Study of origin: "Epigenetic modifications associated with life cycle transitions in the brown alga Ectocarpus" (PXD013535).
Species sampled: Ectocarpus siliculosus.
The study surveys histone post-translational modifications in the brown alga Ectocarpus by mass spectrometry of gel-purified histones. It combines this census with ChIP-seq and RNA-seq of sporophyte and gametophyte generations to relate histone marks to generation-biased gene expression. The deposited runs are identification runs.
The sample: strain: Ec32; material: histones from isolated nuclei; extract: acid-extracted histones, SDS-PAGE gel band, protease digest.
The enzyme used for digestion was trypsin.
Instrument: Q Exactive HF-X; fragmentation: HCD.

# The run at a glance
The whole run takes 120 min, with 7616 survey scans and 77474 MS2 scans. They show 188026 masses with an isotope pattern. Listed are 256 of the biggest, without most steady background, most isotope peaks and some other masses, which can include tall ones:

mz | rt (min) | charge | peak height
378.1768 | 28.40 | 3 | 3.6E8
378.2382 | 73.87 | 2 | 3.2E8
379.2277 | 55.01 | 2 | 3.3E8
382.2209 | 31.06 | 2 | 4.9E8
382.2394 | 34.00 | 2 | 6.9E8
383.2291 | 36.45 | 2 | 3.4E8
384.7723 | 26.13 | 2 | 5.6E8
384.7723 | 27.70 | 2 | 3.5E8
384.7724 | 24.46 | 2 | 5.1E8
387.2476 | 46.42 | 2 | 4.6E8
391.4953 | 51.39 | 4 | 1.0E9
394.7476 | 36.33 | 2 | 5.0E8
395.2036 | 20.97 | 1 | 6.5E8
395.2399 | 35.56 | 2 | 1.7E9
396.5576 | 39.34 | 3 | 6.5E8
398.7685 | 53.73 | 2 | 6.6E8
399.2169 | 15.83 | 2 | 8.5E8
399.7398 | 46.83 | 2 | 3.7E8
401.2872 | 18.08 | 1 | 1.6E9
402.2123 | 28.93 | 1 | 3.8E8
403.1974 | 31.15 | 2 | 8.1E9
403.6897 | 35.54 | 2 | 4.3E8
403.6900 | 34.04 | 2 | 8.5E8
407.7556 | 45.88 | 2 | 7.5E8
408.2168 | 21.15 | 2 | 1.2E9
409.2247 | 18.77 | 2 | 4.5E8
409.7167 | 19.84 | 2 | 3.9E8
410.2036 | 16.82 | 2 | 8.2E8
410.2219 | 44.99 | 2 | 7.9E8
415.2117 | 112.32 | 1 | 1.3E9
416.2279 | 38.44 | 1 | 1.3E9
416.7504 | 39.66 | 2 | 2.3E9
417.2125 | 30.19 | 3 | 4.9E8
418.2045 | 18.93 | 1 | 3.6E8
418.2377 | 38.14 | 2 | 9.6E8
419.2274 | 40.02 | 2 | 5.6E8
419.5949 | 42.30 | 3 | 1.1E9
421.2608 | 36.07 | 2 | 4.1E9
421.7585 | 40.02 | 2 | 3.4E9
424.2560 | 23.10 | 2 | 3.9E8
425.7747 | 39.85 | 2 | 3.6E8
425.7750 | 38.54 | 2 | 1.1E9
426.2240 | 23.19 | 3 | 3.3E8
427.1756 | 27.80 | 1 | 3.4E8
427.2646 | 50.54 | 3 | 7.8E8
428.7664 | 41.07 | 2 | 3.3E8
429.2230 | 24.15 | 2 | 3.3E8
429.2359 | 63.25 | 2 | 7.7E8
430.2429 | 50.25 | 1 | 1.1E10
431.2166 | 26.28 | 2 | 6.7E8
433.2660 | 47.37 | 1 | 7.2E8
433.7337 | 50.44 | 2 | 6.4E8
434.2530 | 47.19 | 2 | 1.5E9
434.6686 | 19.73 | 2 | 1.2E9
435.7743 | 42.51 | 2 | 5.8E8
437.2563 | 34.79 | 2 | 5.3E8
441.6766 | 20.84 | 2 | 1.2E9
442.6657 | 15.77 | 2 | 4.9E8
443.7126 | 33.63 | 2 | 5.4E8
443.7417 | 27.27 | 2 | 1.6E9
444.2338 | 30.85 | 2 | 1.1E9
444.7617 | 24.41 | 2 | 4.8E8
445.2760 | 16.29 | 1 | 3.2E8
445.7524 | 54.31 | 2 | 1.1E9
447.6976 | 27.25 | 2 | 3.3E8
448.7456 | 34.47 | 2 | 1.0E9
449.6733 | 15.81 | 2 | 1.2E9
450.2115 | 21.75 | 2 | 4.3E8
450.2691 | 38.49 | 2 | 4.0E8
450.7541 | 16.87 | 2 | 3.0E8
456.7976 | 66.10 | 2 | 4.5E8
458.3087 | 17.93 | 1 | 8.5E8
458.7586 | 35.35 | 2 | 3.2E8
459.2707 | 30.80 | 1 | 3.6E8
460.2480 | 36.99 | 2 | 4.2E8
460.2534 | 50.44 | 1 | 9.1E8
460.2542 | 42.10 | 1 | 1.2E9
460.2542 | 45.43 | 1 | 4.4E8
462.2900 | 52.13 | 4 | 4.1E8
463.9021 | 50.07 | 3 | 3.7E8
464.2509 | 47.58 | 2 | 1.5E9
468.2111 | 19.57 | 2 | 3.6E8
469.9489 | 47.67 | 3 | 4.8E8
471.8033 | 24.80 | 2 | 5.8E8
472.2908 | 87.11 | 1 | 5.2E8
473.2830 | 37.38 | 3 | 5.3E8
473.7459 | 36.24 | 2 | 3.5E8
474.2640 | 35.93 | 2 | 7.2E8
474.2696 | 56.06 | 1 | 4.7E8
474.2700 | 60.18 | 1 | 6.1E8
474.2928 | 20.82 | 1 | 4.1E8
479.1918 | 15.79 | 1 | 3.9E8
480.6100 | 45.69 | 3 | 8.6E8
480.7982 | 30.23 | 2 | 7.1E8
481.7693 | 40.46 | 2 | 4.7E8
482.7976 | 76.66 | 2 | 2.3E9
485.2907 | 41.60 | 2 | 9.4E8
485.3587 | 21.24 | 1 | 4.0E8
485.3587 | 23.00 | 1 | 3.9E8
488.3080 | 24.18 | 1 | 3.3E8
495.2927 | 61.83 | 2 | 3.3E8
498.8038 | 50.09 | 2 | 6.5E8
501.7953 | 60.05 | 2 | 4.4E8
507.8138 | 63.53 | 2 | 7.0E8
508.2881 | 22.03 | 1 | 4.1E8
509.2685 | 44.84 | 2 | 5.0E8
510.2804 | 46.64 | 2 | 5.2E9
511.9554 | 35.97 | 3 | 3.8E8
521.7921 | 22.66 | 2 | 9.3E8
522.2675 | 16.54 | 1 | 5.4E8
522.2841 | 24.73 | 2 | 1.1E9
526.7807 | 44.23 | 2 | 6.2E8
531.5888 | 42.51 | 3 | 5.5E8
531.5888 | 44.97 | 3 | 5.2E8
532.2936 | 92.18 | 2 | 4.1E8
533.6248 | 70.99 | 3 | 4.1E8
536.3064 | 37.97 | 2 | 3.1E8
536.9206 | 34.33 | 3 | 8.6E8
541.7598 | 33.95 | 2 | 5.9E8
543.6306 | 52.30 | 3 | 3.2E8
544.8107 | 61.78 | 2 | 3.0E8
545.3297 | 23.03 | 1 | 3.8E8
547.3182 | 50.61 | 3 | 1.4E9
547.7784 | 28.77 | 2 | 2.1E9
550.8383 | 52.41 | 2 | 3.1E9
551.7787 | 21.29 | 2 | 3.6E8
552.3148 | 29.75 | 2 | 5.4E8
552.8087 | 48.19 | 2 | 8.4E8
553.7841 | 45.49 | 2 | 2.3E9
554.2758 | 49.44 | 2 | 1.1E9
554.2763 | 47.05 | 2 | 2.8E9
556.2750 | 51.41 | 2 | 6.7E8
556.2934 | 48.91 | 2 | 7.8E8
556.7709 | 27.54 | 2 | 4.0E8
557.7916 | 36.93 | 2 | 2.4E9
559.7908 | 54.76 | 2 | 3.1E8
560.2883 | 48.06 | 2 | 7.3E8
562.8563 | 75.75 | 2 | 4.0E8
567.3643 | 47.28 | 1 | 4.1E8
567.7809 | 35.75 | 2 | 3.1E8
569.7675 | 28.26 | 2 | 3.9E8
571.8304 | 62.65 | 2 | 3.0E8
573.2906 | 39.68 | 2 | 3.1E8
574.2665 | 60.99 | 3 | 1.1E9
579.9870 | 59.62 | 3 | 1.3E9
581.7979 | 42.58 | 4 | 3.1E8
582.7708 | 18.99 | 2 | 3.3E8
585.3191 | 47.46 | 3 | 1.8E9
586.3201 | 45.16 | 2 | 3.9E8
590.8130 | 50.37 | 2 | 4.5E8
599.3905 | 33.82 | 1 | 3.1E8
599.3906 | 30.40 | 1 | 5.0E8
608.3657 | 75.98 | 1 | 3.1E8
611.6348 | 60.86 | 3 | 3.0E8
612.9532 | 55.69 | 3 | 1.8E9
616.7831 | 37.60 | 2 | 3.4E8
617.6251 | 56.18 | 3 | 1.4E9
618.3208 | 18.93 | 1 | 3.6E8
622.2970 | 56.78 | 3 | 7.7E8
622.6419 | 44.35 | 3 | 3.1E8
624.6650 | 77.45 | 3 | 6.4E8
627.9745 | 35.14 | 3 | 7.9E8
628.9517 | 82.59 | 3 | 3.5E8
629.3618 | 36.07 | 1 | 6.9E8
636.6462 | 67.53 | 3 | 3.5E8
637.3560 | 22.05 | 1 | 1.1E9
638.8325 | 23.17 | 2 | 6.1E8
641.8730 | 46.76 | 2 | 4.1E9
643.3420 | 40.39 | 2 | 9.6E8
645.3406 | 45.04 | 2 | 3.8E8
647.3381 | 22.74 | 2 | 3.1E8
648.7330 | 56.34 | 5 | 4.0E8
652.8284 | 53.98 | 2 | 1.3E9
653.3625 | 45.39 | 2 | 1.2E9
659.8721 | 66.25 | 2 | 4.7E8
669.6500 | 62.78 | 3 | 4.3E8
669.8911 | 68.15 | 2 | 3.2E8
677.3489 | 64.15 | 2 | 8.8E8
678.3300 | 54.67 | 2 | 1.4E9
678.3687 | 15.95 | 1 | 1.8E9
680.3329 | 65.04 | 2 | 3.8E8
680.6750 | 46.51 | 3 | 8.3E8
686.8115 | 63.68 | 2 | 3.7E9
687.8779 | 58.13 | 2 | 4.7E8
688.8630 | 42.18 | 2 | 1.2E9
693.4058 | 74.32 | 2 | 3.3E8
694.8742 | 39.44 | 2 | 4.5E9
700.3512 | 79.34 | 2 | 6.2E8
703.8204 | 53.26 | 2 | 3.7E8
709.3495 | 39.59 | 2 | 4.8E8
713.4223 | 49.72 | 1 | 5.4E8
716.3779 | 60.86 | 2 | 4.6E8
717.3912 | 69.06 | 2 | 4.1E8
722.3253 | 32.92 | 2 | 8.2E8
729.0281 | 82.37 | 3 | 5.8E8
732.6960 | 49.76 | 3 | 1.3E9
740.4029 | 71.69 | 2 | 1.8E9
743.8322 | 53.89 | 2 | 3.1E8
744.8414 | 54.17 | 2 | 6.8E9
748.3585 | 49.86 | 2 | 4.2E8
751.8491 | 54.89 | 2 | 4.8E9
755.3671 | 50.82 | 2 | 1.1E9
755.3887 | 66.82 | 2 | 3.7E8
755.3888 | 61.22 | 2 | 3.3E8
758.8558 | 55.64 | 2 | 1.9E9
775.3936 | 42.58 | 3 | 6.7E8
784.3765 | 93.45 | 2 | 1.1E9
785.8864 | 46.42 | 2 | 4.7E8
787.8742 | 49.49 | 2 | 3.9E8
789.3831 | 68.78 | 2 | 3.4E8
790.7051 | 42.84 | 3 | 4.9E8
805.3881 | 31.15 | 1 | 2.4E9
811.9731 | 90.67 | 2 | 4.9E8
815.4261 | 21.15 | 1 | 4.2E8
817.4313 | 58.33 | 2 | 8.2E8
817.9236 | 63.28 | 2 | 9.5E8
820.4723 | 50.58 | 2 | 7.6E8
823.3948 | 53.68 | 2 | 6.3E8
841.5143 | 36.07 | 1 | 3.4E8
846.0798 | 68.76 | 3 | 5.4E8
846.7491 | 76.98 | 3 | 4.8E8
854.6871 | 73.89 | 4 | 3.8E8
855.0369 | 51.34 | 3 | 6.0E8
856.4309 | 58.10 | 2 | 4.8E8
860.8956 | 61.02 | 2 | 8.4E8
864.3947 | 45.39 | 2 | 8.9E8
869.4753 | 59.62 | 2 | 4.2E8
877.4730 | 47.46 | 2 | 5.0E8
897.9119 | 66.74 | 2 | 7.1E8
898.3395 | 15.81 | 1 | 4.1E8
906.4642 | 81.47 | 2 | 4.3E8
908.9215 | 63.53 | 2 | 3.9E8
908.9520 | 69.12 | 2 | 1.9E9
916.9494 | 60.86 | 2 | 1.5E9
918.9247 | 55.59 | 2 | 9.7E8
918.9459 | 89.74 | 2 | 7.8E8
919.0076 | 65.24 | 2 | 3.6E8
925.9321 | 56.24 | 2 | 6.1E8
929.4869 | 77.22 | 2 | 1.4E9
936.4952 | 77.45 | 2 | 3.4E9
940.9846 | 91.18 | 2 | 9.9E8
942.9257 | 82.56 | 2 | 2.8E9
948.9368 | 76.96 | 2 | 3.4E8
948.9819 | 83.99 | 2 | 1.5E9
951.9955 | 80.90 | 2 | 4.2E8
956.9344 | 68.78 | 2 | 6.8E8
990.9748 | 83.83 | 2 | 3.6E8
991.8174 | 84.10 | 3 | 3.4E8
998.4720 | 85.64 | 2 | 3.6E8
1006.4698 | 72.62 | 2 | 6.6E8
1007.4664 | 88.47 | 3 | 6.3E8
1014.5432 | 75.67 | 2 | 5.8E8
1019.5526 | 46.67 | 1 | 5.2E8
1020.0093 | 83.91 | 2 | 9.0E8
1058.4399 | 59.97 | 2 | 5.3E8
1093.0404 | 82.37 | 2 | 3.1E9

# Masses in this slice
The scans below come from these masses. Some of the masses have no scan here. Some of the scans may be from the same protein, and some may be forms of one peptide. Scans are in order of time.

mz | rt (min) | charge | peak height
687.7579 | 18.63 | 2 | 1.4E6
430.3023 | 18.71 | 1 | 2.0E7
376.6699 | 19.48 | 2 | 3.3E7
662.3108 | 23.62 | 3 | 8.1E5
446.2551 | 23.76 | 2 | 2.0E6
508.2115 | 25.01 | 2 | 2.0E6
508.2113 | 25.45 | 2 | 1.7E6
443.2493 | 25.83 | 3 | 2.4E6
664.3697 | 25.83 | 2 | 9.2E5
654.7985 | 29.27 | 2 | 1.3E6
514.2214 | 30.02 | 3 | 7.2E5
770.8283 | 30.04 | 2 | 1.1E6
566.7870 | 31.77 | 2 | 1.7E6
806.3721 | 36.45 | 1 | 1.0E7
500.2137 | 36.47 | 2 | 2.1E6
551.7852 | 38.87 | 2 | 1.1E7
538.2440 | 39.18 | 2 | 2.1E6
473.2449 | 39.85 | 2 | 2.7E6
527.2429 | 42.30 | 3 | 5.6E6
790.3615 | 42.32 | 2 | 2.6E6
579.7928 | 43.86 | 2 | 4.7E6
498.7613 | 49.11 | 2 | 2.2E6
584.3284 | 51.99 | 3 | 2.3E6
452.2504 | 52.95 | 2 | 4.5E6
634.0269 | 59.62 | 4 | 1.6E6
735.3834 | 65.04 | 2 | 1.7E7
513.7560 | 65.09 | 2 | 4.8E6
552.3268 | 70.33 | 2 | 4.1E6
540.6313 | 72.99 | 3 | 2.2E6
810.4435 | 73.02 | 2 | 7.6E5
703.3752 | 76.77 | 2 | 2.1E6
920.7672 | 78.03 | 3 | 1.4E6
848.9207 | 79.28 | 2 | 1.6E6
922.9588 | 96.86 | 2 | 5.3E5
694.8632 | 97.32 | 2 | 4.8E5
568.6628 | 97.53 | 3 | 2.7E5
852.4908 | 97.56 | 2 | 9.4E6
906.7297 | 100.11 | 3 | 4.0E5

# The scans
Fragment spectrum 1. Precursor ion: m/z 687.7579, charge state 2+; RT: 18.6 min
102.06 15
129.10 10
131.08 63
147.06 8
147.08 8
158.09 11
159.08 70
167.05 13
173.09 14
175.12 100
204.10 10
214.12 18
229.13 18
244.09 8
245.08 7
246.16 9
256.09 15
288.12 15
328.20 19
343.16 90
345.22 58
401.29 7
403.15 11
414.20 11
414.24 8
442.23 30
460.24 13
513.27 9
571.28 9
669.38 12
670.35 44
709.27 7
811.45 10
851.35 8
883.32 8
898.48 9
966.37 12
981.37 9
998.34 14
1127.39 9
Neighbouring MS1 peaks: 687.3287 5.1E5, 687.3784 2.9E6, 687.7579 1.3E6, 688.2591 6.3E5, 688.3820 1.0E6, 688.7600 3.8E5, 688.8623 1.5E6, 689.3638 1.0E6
Peptide call: not identified

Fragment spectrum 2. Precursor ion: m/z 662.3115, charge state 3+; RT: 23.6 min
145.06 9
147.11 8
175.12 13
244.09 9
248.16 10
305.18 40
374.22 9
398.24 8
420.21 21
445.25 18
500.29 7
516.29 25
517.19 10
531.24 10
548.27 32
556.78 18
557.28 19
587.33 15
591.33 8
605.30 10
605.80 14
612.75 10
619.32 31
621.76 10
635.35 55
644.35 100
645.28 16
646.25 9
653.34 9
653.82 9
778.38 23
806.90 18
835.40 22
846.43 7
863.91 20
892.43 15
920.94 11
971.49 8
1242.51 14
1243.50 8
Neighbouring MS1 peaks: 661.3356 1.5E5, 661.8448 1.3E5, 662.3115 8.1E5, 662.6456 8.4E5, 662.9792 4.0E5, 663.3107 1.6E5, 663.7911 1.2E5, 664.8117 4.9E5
Peptide call: SGGGGGGPSRDEGGGGVGAAAAQR
Certainty: 99%
Protein: Uncharacterized protein (Esi_0049_0027, D7G2W5)
Annotated peaks: y7 = 644.35, y5 = 516.29, y17(2+) = 778.38, y19(2+) = 835.40, y20(2+) = 863.91, y18(2+) = 806.90, y4 = 445.25, y6 = 587.33, y21(2+) = 892.43, b16 = 1242.51, y1 = 175.12, y22(2+) = 920.94, b16-H2O(2+) = 612.75, b16(2+) = 621.76, b2 = 145.06, int EGG = 244.09, y3 = 374.22

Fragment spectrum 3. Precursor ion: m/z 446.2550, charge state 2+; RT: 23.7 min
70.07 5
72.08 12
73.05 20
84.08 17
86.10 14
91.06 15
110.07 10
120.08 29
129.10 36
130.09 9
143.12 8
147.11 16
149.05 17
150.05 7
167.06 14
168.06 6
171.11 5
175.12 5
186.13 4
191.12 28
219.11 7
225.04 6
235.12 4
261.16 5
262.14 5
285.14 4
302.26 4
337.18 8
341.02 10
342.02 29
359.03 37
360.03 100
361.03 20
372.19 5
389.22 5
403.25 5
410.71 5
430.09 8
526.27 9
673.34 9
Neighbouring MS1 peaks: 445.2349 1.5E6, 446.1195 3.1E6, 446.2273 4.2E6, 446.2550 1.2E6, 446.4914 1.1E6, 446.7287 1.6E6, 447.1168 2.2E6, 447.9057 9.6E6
Peptide call: RVFINDK
Certainty: 50%
Protein: Heat shock protein 90 (HSP1, D7G843), if the peptide is right
Annotated peaks: y1-H2O = 129.10, imm F = 120.08, imm K-NH3 = 84.08, y1 = 147.11, imm L/I = 86.10, imm V = 72.08, y1-NH3 = 130.09, b3 = 403.25, y2 = 262.14

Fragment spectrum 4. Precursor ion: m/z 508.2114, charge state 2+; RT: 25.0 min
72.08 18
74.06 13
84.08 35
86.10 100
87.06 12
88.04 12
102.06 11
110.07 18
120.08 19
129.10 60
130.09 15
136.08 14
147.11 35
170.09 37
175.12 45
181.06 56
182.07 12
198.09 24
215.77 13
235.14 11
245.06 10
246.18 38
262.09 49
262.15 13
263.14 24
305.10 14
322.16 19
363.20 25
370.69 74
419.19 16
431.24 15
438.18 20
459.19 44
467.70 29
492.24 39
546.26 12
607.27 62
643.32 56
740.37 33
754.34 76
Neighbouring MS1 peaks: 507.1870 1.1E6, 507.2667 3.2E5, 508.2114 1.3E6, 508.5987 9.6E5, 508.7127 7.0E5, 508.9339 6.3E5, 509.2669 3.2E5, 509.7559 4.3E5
Peptide call: NM[Oxidation]FDETSR
Certainty: 99%
Protein: Heat shock protein 90 (HSP1, D7G843)
Annotated peaks: y6 = 754.34, y5 = 607.27, b2 = 262.09, y1 = 175.12, y4 = 492.24, y3 = 363.20, b2-CH4SO = 198.09, imm F = 120.08, imm T = 74.06, y2 = 262.15, a1 = 87.06, imm D = 88.04, imm E = 102.06, b2-NH3 = 245.06

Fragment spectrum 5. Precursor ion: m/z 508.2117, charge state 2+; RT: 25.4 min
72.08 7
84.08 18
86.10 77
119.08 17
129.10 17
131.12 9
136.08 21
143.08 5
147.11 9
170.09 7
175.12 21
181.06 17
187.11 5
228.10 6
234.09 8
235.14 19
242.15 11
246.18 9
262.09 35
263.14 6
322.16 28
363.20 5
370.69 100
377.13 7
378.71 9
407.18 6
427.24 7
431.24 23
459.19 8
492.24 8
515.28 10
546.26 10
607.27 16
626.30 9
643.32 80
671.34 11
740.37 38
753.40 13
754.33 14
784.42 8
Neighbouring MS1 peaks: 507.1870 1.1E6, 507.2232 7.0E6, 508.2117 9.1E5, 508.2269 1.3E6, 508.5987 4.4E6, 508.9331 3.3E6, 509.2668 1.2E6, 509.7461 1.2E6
Same precursor as scan 4 and at about the same time. The peaks in common include that scan's b2, y1, y3, y4, y5 and y6.
Peptide call: NM[Oxidation]FDETSR
Certainty: 90%
Protein: Heat shock protein 90 (HSP1, D7G843)
Annotated peaks: b2 = 262.09, y1 = 175.12, y5 = 607.27, y6 = 754.33, a2 = 234.09, y4 = 492.24, y3 = 363.20

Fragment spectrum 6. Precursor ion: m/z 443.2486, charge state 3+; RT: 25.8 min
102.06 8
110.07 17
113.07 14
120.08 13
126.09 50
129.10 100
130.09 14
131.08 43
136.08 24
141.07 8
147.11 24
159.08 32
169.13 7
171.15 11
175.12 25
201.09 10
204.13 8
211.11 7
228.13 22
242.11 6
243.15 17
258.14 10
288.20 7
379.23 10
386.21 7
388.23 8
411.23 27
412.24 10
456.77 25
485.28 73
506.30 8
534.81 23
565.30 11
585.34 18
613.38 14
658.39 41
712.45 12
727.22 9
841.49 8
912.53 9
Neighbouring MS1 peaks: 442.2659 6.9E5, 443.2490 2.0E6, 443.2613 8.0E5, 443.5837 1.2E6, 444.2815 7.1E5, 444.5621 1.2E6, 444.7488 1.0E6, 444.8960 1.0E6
Peptide call: GTTGVAEVKPAAAR
Certainty: 99%
Protein: Uncharacterized protein (Esi_0049_0027, D7G2W5)
Annotated peaks: y5 = 485.28, a2 = 131.08, b2 = 159.08, y9(2+) = 456.77, y1 = 175.12, y11(2+) = 534.81, int GVA = 228.13, y12(2+) = 585.34, y5(2+) = 243.15, y6 = 613.38, y7 = 712.45, int AE = 201.09, int TGV = 258.14, y9 = 912.53, imm E = 102.06, b2-H2O = 141.07, y8 = 841.49, y4 = 388.23, y10(2+) = 506.30, b3-H2O = 242.11

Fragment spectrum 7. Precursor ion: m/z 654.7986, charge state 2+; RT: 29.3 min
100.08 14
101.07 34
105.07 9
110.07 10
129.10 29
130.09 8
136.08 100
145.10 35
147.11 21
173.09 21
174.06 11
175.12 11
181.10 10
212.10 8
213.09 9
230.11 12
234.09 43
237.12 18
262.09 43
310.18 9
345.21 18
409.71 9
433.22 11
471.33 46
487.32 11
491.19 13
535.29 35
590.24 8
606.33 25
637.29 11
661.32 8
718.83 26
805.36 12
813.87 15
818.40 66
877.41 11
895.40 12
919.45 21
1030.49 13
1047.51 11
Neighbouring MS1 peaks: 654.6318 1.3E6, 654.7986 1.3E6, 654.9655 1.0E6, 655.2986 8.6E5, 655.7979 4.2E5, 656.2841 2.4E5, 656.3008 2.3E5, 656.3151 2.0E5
Peptide call: SC[Propionamide]QTPDAPQYK
Certainty: 75%
Protein: Heat shock protein 90 (HSP1, D7G843), if the peptide is right
Annotated peaks: imm Y = 136.08, y7 = 818.40, a2 = 234.09, b2 = 262.09, y4 = 535.29, imm Q = 101.07, y1-H2O = 129.10, y5 = 606.33, y1 = 147.11, y8 = 919.45, y9-NH3 = 1030.49, b4 = 491.19, int QT = 230.11, y9 = 1047.51, int PD = 213.09, y2 = 310.18, y7(2+) = 409.71, int QT-H2O = 212.10, y1-NH3 = 130.09

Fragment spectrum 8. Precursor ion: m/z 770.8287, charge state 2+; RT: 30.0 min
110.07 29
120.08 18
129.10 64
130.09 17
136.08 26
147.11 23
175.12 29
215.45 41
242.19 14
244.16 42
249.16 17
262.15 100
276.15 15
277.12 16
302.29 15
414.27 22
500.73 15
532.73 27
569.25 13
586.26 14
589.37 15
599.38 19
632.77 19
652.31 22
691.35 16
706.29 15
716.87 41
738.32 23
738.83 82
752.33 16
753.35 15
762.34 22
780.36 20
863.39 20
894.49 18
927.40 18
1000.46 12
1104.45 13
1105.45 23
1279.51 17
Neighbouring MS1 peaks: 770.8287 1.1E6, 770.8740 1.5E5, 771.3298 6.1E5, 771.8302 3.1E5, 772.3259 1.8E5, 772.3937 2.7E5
Peptide call: FEAEHM[Oxidation]QGFADSR
Certainty: 95%
Protein: Uncharacterized protein (Esi_0049_0027, D7G2W5)
Annotated peaks: y2 = 262.15, prec-CH4SO(2+) = 738.83, imm H = 110.07, y1 = 175.12, y9(2+) = 532.73, y6 = 652.31, y7 = 780.36, y11(2+) = 632.77, imm F = 120.08, y8 = 927.40, b11 = 1279.51, b2 = 277.12, y9-CH4SO(2+) = 500.73, y9-CH4SO = 1000.46

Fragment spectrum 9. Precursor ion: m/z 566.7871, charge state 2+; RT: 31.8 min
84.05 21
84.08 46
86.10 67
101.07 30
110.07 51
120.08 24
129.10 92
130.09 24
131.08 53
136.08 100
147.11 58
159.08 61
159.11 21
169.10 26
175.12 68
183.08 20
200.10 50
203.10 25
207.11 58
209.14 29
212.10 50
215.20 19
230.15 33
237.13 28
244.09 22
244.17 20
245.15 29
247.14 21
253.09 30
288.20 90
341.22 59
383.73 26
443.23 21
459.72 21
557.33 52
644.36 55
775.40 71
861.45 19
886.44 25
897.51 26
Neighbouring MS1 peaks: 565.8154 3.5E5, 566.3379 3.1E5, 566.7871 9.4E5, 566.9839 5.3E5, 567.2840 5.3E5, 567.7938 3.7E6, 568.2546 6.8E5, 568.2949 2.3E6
Peptide call: ASAQMSPALEK
Certainty: 99%
Protein: Heat shock protein 90 (HSP1, D7G843)
Annotated peaks: y1-H2O = 129.10, y7 = 775.40, imm L/I = 86.10, b2 = 159.08, y1 = 147.11, y6 = 644.36, a2 = 131.08, y5 = 557.33, b3-H2O = 212.10, imm K-NH3 = 84.08, imm Q = 101.07, y8-NH3 = 886.44, y1-NH3 = 130.09, y8-H2O(2+) = 443.23, imm E-H2O = 84.05

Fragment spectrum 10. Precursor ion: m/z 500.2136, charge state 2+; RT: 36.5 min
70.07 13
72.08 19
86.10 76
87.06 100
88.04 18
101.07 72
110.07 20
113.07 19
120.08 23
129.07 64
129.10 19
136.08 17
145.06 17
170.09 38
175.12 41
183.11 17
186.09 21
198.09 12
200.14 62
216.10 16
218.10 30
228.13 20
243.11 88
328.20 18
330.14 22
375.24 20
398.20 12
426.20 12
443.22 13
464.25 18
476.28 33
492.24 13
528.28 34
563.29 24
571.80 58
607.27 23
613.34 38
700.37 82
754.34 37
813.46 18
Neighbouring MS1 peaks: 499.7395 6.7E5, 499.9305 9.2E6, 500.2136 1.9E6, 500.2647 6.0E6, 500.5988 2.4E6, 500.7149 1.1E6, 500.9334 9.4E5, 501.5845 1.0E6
Compared with scan 4, the neutral mass is about 16.00 Da lighter. Shared peaks include that scan's y1, y4, y5 and y6.
Peptide call: NMFDETSR
Certainty: 98%
Protein: Heat shock protein 90 (HSP1, D7G843)
Annotated peaks: a1 = 87.06, y1 = 175.12, y6 = 754.34, a2 = 218.10, y5 = 607.27, imm F = 120.08, imm D = 88.04, y4 = 492.24

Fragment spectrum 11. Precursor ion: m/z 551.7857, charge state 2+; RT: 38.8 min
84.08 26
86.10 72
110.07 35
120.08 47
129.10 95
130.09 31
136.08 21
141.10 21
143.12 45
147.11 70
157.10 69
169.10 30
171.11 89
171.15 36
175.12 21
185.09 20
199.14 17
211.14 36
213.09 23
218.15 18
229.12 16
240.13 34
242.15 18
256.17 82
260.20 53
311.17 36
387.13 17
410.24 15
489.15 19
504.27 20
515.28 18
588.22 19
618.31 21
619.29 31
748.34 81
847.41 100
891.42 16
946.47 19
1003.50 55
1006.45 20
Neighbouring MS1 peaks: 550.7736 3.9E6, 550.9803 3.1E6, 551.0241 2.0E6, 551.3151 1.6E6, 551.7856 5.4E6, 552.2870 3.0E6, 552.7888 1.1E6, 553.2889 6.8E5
Peptide call: VGVVEDEDIK
Certainty: 99%
Protein: Heat shock protein 90 (HSP1, D7G843)
Annotated peaks: y7 = 847.41, a2 = 129.10, b3 = 256.17, y6 = 748.34, imm L/I = 86.10, y1 = 147.11, b2 = 157.10, y9 = 1003.50, y2 = 260.20, int VV-CO = 171.15, y1-NH3 = 130.09, y5 = 619.29, imm K-NH3 = 84.08, y4 = 504.27, y8 = 946.47, int EDED = 489.15, int VV = 199.14, int VE = 229.12

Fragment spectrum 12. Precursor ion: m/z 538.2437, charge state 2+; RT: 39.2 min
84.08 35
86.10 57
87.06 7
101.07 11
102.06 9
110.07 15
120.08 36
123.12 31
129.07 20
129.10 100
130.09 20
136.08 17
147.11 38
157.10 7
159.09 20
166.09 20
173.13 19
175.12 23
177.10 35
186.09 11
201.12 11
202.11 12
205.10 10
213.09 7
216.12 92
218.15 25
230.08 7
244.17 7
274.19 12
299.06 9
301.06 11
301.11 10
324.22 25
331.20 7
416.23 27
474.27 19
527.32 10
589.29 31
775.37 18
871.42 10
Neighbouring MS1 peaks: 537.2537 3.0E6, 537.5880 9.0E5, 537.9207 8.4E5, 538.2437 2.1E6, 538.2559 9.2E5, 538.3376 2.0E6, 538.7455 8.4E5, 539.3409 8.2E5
Peptide call: AGGDWDAEVR
Certainty: 99%
Protein: WD66_PHYPO66 kDa stress protein (p66) (Esi_0015_0106, D8LFK5)
Annotated peaks: y5 = 589.29, y1 = 175.12, imm W = 159.09, b2 = 129.07, y4 = 474.27, y6 = 775.37, y2 = 274.19, a2 = 101.07, b3 = 186.09, b4 = 301.11, imm E = 102.06

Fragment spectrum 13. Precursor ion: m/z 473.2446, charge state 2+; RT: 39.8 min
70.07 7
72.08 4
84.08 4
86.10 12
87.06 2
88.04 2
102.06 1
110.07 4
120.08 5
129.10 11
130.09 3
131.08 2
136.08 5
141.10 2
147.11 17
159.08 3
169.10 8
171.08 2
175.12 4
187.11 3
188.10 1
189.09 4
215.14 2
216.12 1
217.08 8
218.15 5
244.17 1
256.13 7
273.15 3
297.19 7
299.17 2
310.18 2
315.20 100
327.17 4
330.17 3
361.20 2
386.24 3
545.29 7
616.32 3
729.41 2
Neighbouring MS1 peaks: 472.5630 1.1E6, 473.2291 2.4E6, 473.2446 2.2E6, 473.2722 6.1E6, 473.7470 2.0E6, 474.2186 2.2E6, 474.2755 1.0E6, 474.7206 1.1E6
Peptide call: SELAPLC[Carbamidomethyl]R
Certainty: 98%
Protein: Heat shock protein 90 (HSP1, D7G843)
Annotated peaks: imm L/I = 86.10, b2 = 217.08, imm P = 70.07, y4 = 545.29, a2 = 189.09, y1 = 175.12, y5 = 616.32, b3 = 330.17, y4(2+) = 273.15, y6 = 729.41, imm E = 102.06

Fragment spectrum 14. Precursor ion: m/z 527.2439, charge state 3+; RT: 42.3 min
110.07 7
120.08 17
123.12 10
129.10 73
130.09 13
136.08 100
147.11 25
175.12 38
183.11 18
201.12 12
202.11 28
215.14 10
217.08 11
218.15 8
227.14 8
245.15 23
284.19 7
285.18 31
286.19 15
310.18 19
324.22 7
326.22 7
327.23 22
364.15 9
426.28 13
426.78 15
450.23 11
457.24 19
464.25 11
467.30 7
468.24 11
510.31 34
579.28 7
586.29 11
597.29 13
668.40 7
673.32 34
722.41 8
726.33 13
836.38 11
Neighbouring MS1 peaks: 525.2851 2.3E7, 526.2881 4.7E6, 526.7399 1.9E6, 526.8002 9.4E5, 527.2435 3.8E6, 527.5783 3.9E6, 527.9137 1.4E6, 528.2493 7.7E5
Peptide call: EVKEEEYSEFYK
Certainty: 99%
Protein: Heat shock protein 90 (HSP1, D7G843)
Annotated peaks: imm Y = 136.08, y1-H2O = 129.10, y5 = 673.32, y1 = 147.11, y2 = 310.18, y3 = 457.24, imm F = 120.08, b6-H2O = 726.33, b5-H2O = 597.29, y1-NH3 = 130.09, a2 = 201.12, b4-H2O = 468.24, y6 = 836.38, int SE = 217.08, y4 = 586.29, int SEF = 364.15

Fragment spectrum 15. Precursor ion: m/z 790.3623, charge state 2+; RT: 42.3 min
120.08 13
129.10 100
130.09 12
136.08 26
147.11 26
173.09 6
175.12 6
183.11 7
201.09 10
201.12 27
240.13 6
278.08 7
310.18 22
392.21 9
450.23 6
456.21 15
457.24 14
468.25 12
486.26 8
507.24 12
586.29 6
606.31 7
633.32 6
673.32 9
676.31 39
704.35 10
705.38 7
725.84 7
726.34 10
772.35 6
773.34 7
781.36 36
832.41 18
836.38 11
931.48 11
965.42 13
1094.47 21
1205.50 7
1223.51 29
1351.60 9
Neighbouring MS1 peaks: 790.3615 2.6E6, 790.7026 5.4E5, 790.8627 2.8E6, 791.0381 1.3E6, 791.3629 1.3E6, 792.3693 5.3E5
The same neutral mass as scan 14, at another charge and at about the same time. Recurring here: scan 14's y1, y2, y3, y4, y5 and y6.
Peptide call: EVKEEEYSEFYK
Certainty: 99%
Protein: Heat shock protein 90 (HSP1, D7G843)
Annotated peaks: y1-H2O = 129.10, y10(2+) = 676.31, prec-H2O(2+) = 781.36, y9 = 1223.51, a2 = 201.12, imm Y = 136.08, y1 = 147.11, y2 = 310.18, y8 = 1094.47, y3 = 457.24, imm F = 120.08, y7 = 965.42, b4-H2O = 468.25, y1-NH3 = 130.09, y6 = 836.38, y11(2+) 13C = 726.34, y5 = 673.32, y10 = 1351.60, b4 = 486.26, y11(2+) = 725.84, y9-H2O = 1205.50, y4 = 586.29

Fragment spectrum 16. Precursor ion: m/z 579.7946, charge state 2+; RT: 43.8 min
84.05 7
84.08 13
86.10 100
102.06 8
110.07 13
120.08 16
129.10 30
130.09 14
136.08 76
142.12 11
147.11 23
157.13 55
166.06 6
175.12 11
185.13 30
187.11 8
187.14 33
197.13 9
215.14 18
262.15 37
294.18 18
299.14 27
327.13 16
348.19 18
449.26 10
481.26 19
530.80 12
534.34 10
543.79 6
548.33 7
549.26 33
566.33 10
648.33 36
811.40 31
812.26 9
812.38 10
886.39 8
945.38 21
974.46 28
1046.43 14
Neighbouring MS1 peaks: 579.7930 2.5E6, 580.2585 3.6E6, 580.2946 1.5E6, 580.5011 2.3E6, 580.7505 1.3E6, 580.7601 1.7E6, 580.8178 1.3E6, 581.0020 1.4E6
Peptide call: AIYYVTADSR
Certainty: 99%
Protein: Heat shock protein 90 (HSP1, D7G843)
Annotated peaks: imm L/I = 86.10, imm Y = 136.08, a2 = 157.13, y2 = 262.15, y6 = 648.33, y5 = 549.26, y7 = 811.40, b2 = 185.13, y8 = 974.46, int YY-CO = 299.14, b3 = 348.19, int YY = 327.13, y1 = 175.12

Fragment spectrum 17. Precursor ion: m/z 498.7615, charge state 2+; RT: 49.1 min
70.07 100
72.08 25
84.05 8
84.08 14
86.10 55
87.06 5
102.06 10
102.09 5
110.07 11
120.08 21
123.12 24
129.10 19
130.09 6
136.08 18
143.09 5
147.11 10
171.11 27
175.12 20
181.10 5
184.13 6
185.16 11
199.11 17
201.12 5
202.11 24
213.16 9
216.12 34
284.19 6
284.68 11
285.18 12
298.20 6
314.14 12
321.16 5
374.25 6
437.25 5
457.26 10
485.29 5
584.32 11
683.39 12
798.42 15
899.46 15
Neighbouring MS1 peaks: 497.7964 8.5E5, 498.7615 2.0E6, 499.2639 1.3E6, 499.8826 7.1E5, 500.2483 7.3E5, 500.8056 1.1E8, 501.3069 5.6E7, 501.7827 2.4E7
Peptide call: PTDVFVYR
Certainty: 99%
Protein: WD66_PHYPO66 kDa stress protein (p66) (Esi_0015_0106, D8LFK5)
Annotated peaks: imm P = 70.07, a2 = 171.11, imm V = 72.08, imm F = 120.08, y1 = 175.12, imm Y = 136.08, b2 = 199.11, y6 = 798.42, y7 = 899.46, b3 = 314.14, y5 = 683.39, y4 = 584.32, y2-NH3 = 321.16, b2-H2O = 181.10, y3 = 437.25

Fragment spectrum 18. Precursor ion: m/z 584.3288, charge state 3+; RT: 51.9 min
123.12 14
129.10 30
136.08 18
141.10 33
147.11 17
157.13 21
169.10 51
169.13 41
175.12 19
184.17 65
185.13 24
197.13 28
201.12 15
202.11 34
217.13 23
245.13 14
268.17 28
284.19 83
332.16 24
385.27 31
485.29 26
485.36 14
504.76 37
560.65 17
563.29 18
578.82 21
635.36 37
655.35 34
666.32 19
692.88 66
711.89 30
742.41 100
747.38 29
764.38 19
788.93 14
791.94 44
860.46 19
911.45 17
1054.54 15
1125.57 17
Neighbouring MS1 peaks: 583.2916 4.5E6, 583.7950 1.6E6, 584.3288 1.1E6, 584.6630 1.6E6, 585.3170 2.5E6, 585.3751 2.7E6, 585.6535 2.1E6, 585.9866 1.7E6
Peptide call: APVVDLATEQK[Methyl]EIAPR
Certainty: 20%
Alternatives: APVVDLATEQKE[Methyl]IAPR (10%); APVVDLATE[Methyl]QKEIAPR (10%)
The peaks do not settle the modification site.
Protein: Uncharacterized protein (Esi_0049_0027, D7G2W5), if the peptide is right
Annotated peaks, taking the likeliest candidate: y13(2+) = 742.41, y12(2+) = 692.88, b2 = 169.10, y14(2+) = 791.94, y11(2+) = 635.36, a2 = 141.10, b3 = 268.17, y10(2+) = 578.82, y1 = 175.12, y15(3+) = 560.65, b15(2+) = 788.93

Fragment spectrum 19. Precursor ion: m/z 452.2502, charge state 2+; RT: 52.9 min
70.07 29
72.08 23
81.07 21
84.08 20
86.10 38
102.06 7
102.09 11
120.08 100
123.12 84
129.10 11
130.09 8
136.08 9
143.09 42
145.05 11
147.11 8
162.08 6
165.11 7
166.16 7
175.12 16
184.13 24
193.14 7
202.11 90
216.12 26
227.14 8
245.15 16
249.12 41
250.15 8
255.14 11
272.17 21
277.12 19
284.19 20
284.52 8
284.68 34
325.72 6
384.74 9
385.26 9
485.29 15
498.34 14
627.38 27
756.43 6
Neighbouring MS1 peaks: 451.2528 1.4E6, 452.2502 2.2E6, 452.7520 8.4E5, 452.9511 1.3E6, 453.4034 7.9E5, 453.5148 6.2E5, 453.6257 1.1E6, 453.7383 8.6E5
Peptide call: FEELLPR
Certainty: 99%
Protein: Heat shock protein 90 (HSP1, D7G843)
Annotated peaks: imm F = 120.08, a2 = 249.12, imm L/I = 86.10, imm P = 70.07, y5 = 627.38, y2 = 272.17, b2 = 277.12, y1 = 175.12, y4 = 498.34, y2-NH3 = 255.14, y3 = 385.26, imm E = 102.06, y6 = 756.43

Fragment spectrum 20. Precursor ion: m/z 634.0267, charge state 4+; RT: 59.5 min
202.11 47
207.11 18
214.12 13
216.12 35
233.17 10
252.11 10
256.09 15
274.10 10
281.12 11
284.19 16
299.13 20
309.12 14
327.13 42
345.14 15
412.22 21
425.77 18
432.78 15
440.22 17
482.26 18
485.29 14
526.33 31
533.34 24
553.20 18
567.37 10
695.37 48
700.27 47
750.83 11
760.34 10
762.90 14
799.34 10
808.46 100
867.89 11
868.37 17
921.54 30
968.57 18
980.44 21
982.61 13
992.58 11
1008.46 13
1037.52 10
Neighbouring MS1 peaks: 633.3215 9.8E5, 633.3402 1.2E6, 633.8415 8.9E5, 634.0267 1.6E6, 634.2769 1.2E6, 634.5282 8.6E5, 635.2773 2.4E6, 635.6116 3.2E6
Peptide call: NHGEDFVSFDEYIADM[Oxidation]KEDQK
Certainty: 90%
Protein: Heat shock protein 90 (HSP1, D7G843)
Annotated peaks: b6 = 700.27, y8 = 980.44, b5 = 553.20, y14(2+) = 867.89, y12(2+) = 750.83, b7 = 799.34, b2 = 252.11
Another precursor seems to contribute: EGSAIINVSTFK, 2+, precursor 633.34. Ions: b3 = 274.10, b4 = 345.14, y4 = 482.26, y6 = 695.37, y7 = 808.46, y8 = 921.54, y9 = 992.58

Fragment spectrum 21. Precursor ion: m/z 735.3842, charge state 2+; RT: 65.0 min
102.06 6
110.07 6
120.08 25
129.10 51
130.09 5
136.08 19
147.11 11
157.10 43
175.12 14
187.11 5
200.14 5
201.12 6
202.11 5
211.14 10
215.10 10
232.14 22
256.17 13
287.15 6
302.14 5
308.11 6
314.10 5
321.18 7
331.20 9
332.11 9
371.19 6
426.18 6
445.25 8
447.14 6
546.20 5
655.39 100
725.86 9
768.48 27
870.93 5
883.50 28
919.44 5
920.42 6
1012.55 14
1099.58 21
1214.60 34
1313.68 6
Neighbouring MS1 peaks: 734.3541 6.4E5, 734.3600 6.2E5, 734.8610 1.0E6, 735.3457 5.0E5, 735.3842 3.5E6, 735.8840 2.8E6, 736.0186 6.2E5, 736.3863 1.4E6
Peptide call: GVVDSEDLPLNVGR
Certainty: 99%
Protein: Heat shock protein 90 (HSP1, D7G843)
Annotated peaks: y6 = 655.39, a2 = 129.10, b2 = 157.10, y11 = 1214.60, y8 = 883.50, y7 = 768.48, y2 = 232.14, y10 = 1099.58, y9 = 1012.55, y1 = 175.12, b3 = 256.17, int VD = 215.10, int LP = 211.14, int DSE = 332.11, y4 = 445.25, int DSED = 447.14, b4 = 371.19, y12 = 1313.68, imm E = 102.06, int VDS = 302.14, int VD-CO = 187.11, int DSE-H2O = 314.10

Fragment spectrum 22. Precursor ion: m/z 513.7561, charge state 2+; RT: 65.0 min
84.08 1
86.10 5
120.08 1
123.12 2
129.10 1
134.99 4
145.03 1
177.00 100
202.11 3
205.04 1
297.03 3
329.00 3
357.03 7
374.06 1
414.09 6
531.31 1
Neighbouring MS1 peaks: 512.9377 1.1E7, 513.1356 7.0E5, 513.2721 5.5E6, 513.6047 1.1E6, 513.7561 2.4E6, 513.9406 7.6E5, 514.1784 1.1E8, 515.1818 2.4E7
Peptide call: VFWENFGK
Certainty: 60%
Protein: Heat shock protein 90 (HSP1, D7G843), if the peptide is right
Annotated peaks: y1-H2O = 129.10, imm F = 120.08, imm K-NH3 = 84.08

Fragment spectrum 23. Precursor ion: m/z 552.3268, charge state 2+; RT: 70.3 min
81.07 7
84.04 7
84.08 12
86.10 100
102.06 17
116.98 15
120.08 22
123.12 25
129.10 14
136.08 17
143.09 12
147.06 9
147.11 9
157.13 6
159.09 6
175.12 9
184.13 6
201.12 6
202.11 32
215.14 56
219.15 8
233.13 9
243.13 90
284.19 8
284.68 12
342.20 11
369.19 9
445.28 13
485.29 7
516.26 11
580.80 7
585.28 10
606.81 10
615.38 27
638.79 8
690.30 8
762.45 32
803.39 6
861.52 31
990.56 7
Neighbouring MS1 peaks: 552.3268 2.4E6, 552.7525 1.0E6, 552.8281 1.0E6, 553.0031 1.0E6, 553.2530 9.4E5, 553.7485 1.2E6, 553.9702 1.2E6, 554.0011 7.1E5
Peptide call: IEVFGLGGAIK
Certainty: 99%
Protein: WD66_PHYPO66 kDa stress protein (p66) (Esi_0015_0106, D8LFK5)
Annotated peaks: imm L/I = 86.10, b2 = 243.13, a2 = 215.14, y8 = 762.45, y9 = 861.52, y7 = 615.38, imm F = 120.08, imm E = 102.06, y1-H2O = 129.10, y5 = 445.28, imm K-NH3 = 84.08, b3 = 342.20, y1 = 147.11, imm E-H2O = 84.04, y10 = 990.56

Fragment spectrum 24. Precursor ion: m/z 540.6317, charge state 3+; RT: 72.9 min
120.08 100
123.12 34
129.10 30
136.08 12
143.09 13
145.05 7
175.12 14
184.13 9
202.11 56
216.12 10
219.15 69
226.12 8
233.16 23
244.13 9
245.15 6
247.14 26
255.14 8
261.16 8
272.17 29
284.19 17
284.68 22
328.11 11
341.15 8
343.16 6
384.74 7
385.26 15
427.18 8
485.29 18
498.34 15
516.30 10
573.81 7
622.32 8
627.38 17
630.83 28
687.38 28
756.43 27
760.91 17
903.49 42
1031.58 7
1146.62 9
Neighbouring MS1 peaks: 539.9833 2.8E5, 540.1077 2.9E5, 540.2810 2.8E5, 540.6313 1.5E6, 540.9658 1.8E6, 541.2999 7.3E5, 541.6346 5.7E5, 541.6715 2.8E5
Against scan 19, this peptide measures about 716.39 Da heavier. The peaks in common include scan 19's y1, y2, y3, y4, y5 and y6.
Peptide call: VFINDKFEELLPR
Certainty: 99%
Protein: Heat shock protein 90 (HSP1, D7G843)
Annotated peaks: imm F = 120.08, a2 = 219.15, y7 = 903.49, y2 = 272.17, y11(2+) = 687.38, y10(2+) = 630.83, y6 = 756.43, b2 = 247.14, int FI-CO = 233.16, y12(2+) = 760.91, y5 = 627.38, y3 = 385.26, y4 = 498.34, y1 = 175.12, y8(2+) = 516.30, y9 = 1146.62, int DK = 244.13, y2-NH3 = 255.14, y10-NH3(2+) = 622.32, int FI = 261.16, y8 = 1031.58, y9(2+) = 573.81, int IND = 343.16

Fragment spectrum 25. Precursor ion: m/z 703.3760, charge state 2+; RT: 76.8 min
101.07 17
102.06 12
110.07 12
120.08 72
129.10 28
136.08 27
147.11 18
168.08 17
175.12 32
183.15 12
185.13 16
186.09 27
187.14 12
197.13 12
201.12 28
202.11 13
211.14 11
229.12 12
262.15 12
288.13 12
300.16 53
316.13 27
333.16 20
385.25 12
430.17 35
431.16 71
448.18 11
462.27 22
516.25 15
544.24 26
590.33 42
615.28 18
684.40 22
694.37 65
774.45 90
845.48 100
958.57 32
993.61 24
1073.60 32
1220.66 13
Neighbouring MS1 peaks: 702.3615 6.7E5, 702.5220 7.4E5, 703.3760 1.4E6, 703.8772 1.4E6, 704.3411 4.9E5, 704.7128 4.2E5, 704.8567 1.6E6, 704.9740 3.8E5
Peptide call: QGFDLAAIQSLSR
Certainty: 99%
Protein: Uncharacterized protein (Esi_0049_0027, D7G2W5)
Annotated peaks: y8 = 845.48, y7 = 774.45, imm F = 120.08, b4-NH3 = 431.16, prec-H2O(2+) = 694.37, int DLA = 300.16, y5 = 590.33, b4-H2O = 430.17, y10 = 1073.60, y9 = 958.57, y1 = 175.12, int SL = 201.12, b3-NH3 = 316.13, b2 = 186.09, b5-NH3 = 544.24, y4 = 462.27, b3 = 333.16, b6-NH3 = 615.28, b2-H2O = 168.08, a1 = 101.07, int LA = 185.13, y11 = 1220.66, y2 = 262.15, int DL = 229.12, b4 = 448.18

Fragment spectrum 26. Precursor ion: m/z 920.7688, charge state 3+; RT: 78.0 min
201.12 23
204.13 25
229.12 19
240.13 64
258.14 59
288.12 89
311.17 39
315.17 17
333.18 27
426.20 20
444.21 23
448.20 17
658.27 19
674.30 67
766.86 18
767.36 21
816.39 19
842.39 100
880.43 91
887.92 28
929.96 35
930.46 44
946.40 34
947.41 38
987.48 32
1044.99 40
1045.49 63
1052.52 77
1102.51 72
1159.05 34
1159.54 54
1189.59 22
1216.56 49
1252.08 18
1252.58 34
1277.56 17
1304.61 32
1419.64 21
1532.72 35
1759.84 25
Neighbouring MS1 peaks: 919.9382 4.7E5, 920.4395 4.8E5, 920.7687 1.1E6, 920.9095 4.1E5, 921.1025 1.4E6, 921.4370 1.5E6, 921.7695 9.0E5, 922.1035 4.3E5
Peptide call: GVTADLDDDVGAVLDDHPLPAPEDEGK
Certainty: 99%
Protein: Uncharacterized protein (Esi_0049_0027, D7G2W5)
Annotated peaks: y8 = 842.39, y17(2+) = 880.43, int TAD = 288.12, y10 = 1052.52, y21(2+) = 1102.51, y6 = 674.30, b3-H2O = 240.13, y20(2+) 13C = 1045.49, b3 = 258.14, y23(2+) = 1216.56, y18(2+) 13C = 930.46, y20(2+) = 1044.99, b4-H2O = 311.17, y18(2+) = 929.96, y14 = 1532.72, y24(2+) 13C = 1252.58, y22(2+) = 1159.05, y12 = 1304.61, y19(2+) = 987.48, y3 = 333.18, y17 = 1759.84, y2 = 204.13, b5 = 444.21, int VT = 201.12, y11 = 1189.59, y14(2+) 13C = 767.36, y13 = 1419.64, b5-H2O = 426.20, int DL = 229.12, y15(2+) = 816.39, y14(2+) = 766.86, y24(2+) = 1252.08, y3-H2O = 315.17, y4 = 448.20

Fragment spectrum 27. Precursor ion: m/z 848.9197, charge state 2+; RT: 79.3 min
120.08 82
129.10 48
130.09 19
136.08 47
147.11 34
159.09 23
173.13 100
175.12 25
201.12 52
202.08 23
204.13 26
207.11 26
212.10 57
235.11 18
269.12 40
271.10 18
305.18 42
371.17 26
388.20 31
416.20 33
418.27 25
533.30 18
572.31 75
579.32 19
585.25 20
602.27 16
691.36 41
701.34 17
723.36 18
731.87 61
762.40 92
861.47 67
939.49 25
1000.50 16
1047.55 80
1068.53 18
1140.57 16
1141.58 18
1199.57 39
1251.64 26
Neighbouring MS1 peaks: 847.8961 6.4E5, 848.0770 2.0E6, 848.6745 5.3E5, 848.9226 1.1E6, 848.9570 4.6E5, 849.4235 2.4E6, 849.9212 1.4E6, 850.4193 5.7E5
Peptide call: FSPNGFWVASADITGK
Certainty: 99%
Protein: WD66_PHYPO66 kDa stress protein (p66) (Esi_0015_0106, D8LFK5)
Annotated peaks: y8 = 762.40, imm F = 120.08, y10 = 1047.55, y9 = 861.47, y14(2+) = 731.87, int PN = 212.10, y1-H2O = 129.10, y3 = 305.18, y7 = 691.36, int PNG = 269.12, y1 = 147.11, int PNGF = 416.20, y2 = 204.13, y12 = 1251.64, a2 = 207.11, y4 = 418.27, imm W = 159.09, y1-NH3 = 130.09, y14-NH3(2+) = 723.36, b2 = 235.11, y5 = 533.30, int PNGFWV = 701.34, int PNGFW = 602.27

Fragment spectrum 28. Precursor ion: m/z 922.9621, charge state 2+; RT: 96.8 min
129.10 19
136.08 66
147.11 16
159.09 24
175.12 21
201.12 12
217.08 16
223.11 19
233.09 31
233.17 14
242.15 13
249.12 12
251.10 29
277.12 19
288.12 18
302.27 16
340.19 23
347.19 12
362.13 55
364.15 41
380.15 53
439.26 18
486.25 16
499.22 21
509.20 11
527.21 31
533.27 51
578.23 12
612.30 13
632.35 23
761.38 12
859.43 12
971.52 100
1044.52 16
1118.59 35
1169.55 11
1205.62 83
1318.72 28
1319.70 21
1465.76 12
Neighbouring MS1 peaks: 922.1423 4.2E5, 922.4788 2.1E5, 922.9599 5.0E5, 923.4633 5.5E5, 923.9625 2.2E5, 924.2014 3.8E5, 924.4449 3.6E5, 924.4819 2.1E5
Peptide call: YSEFISFPIEVWAEK
Certainty: 99%
Protein: Heat shock protein 90 (HSP1, D7G843)
Annotated peaks: y8 = 971.52, y10 = 1205.62, imm Y = 136.08, b3-H2O = 362.13, b3 = 380.15, y4 = 533.27, int SEF = 364.15, y9 = 1118.59, b2-H2O = 233.09, b4 = 527.21, b2 = 251.10, y11 = 1318.72, imm W = 159.09, y5 = 632.35, int PIE = 340.19, a4 = 499.22, y1-H2O = 129.10, a2 = 223.11, int EF = 277.12, int PIEV = 439.26, int SE = 217.08, y1 = 147.11, int IS = 201.12, y12 = 1465.76, int EF-CO = 249.12, y3 = 347.19, y6 = 761.38, b4-H2O = 509.20

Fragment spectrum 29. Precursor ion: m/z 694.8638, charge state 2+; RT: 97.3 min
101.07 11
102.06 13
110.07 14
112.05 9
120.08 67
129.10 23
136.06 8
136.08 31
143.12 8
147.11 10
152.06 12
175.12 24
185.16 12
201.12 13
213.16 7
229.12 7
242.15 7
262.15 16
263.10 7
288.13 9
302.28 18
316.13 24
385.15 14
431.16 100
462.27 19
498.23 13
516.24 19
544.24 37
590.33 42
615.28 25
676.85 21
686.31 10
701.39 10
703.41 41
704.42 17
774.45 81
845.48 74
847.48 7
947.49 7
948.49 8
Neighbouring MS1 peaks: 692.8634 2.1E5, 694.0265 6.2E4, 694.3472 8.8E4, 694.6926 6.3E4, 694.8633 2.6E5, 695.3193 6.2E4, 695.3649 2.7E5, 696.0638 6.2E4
Relative to scan 25, the neutral mass is about 17.02 Da lighter. The peaks in common include scan 25's y1, y2, y4, y5, y7 and y8. Moved by the same mass: that scan's b3 to 316.13, b4 to 431.16.
Peptide call: [Gln->pyro-Glu]-QGFDLAAIQSLSR
Certainty: 99%
Protein: Uncharacterized protein (Esi_0049_0027, D7G2W5)
Annotated peaks: b4 = 431.16, y7 = 774.45, y8 = 845.48, imm F = 120.08, y5 = 590.33, y6 = 703.41, b5 = 544.24, b6 = 615.28, b3 = 316.13, y1 = 175.12, y4 = 462.27, a5 = 516.24, y2 = 262.15, int SL = 201.12, imm Q = 101.07, b7 = 686.31, a3 = 288.13, int IQ = 242.15, int DL = 229.12, int FD = 263.10

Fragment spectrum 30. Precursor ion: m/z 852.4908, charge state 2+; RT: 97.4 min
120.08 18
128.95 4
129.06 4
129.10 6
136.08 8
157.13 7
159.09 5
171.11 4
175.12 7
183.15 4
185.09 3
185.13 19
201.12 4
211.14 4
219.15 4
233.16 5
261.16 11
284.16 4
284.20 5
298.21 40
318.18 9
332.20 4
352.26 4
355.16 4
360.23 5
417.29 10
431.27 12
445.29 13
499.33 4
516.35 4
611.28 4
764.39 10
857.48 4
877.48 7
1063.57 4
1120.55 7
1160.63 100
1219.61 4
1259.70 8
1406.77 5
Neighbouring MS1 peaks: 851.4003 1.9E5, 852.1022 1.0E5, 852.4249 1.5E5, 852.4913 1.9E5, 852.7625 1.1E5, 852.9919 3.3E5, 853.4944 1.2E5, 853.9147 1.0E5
Peptide call: ALLFVPSVLPYELSR
Certainty: 99%
Protein: Heat shock protein 90 (HSP1, D7G843)
Annotated peaks: y10 = 1160.63, b3 = 298.21, b2 = 185.13, imm F = 120.08, b4 = 445.29, int LF = 261.16, y6 = 764.39, a4 = 417.29, imm Y = 136.08, y11 = 1259.70, y7 = 877.48, a2 = 157.13, y1 = 175.12, int LF-CO = 233.16, int LFV = 360.23, y12 = 1406.77, y9 = 1063.57, int LP = 211.14, int LP-CO = 183.15, int VPS = 284.16, int LS = 201.12, int PS = 185.09

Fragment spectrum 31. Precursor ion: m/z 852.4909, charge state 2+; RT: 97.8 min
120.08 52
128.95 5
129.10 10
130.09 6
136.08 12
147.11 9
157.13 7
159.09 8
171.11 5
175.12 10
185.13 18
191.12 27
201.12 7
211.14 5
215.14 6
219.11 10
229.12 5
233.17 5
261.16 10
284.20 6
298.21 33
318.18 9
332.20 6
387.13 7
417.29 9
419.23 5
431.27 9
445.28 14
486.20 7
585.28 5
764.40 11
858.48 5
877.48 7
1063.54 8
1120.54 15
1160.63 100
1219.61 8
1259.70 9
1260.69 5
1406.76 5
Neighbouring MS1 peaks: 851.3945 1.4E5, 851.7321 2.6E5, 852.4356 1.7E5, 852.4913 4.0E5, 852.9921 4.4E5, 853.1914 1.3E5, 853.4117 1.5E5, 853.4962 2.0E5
Same precursor as scan 30 and at about the same time. Recurring here: that scan's b3, b4, y1, y6, y7, y10, y11 and y12.
Peptide call: ALLFVPSVLPYELSR
Certainty: 99%
Protein: Heat shock protein 90 (HSP1, D7G843)
Annotated peaks: y10 = 1160.63, imm F = 120.08, b3 = 298.21, b2 = 185.13, b4 = 445.28, imm Y = 136.08, y6 = 764.40, int LF = 261.16, y1 = 175.12, y11 = 1259.70, a4 = 417.29, y7 = 877.48, a2 = 157.13, int LS = 201.12, int LF-CO = 233.17, int LP = 211.14, y12 = 1406.76

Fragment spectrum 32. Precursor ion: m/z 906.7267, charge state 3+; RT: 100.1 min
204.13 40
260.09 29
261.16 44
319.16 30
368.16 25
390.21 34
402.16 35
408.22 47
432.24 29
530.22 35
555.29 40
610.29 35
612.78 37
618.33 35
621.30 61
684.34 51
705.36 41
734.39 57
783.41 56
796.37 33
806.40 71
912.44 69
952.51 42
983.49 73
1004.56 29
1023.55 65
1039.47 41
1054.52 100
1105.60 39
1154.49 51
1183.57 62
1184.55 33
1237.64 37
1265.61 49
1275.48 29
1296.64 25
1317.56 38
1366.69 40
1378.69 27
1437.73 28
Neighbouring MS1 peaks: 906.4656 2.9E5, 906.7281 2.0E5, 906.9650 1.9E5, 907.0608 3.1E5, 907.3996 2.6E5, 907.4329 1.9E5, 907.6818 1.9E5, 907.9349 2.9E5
Peptide call: SGDAAQGEESLDDM[Oxidation]LEAAEVEFFGGK
Certainty: 99%
Protein: Uncharacterized protein (Esi_0049_0027, D7G2W5)
Annotated peaks: y10 = 1054.52, y9 = 983.49, y8 = 912.44, y11 = 1183.57, y7 = 783.41, y6 = 684.34, y4 = 408.22, y3 = 261.16, y5 = 555.29, y2 = 204.13, b5 = 402.16, b6 = 530.22, b13 = 1275.48, b3 = 260.09, y12 = 1296.64
Another precursor seems to contribute: HTEPGVLSM[Oxidation]ANAGANTNGSQFFLC[Carbamidomethyl]TVVTSWLDGK, 4+, precursor 907.18. Ions: y3 = 319.16, b3 = 368.16, y4 = 432.24, b6 = 621.30, y6 = 705.36, b7 = 734.39, y7 = 806.40

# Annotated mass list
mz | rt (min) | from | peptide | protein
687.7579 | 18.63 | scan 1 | unknown | -
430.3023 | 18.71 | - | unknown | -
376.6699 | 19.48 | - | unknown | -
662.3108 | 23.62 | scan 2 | SGGGGGGPSRDEGGGGVGAAAAQR | Uncharacterized protein (D7G2W5)
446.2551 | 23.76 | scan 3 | RVFINDK (only a guess) | HSP1, if the peptide is right
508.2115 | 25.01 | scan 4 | NM[Oxidation]FDETSR | HSP1
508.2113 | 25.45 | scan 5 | NM[Oxidation]FDETSR | HSP1
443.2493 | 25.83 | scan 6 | GTTGVAEVKPAAAR | Uncharacterized protein (D7G2W5)
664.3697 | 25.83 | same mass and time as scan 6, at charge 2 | GTTGVAEVKPAAAR | Uncharacterized protein (D7G2W5)
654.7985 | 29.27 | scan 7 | SC[Propionamide]QTPDAPQYK (uncertain) | HSP1, if the peptide is right
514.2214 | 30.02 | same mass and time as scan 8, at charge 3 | FEAEHM[Oxidation]QGFADSR | Uncharacterized protein (D7G2W5)
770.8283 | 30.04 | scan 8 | FEAEHM[Oxidation]QGFADSR | Uncharacterized protein (D7G2W5)
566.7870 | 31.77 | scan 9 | ASAQMSPALEK | HSP1
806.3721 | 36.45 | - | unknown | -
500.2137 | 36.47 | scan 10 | NMFDETSR | HSP1
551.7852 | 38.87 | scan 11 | VGVVEDEDIK | HSP1
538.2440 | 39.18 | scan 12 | AGGDWDAEVR | WD66_PHYPO66 kDa stress protein (p66) (D8LFK5)
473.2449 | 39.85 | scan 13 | SELAPLC[Carbamidomethyl]R | HSP1
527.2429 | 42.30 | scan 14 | EVKEEEYSEFYK | HSP1
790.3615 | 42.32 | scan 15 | EVKEEEYSEFYK | HSP1
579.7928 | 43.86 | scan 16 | AIYYVTADSR | HSP1
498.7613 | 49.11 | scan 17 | PTDVFVYR | WD66_PHYPO66 kDa stress protein (p66) (D8LFK5)
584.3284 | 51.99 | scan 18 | APVVDLATEQK[Methyl]EIAPR (only a guess) | Uncharacterized protein (D7G2W5), if the peptide is right
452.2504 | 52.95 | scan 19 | FEELLPR | HSP1
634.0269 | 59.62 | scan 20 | NHGEDFVSFDEYIADM[Oxidation]KEDQK | HSP1
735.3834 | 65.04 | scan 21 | GVVDSEDLPLNVGR | HSP1
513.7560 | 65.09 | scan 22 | VFWENFGK (uncertain) | HSP1, if the peptide is right
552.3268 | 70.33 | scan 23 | IEVFGLGGAIK | WD66_PHYPO66 kDa stress protein (p66) (D8LFK5)
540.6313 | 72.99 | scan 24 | VFINDKFEELLPR | HSP1
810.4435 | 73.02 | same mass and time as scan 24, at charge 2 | VFINDKFEELLPR | HSP1
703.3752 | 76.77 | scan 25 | QGFDLAAIQSLSR | Uncharacterized protein (D7G2W5)
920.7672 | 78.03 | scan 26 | GVTADLDDDVGAVLDDHPLPAPEDEGK | Uncharacterized protein (D7G2W5)
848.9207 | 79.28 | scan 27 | FSPNGFWVASADITGK | WD66_PHYPO66 kDa stress protein (p66) (D8LFK5)
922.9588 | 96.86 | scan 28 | YSEFISFPIEVWAEK | HSP1
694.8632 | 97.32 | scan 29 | [Gln->pyro-Glu]-QGFDLAAIQSLSR | Uncharacterized protein (D7G2W5)
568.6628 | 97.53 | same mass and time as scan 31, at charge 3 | ALLFVPSVLPYELSR | HSP1
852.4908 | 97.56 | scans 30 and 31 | ALLFVPSVLPYELSR | HSP1
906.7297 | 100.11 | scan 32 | SGDAAQGEESLDDM[Oxidation]LEAAEVEFFGGK | Uncharacterized protein (D7G2W5)

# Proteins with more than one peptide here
- Scans 2, 6, 8, 25, 26, 29 and 32: 6 peptides of Uncharacterized protein (Esi_0049_0027, D7G2W5). These scans cover residues 43-69, 102-127, 130-143, 150-173, 227-239 and 302-314 of its 573 residues. Scan 18 may belong here too.
- Scans 4, 5, 9, 10, 11, 13, 14, 15, 16, 19, 20, 21, 24, 28, 30 and 31: 12 peptides of Heat shock protein 90 (HSP1, D7G843). These scans cover residues 300-314, 361-372, 397-419, 428-440, 447-460, 507-524 and 529-570 of its 782 residues. Scans 3, 7 and 22 may belong here too.
- Scans 12, 17, 23 and 27: 4 peptides of WD66_PHYPO66 kDa stress protein (p66) (Esi_0015_0106, D8LFK5). These scans cover residues 57-64, 75-90, 105-115 and 547-556 of its 643 residues.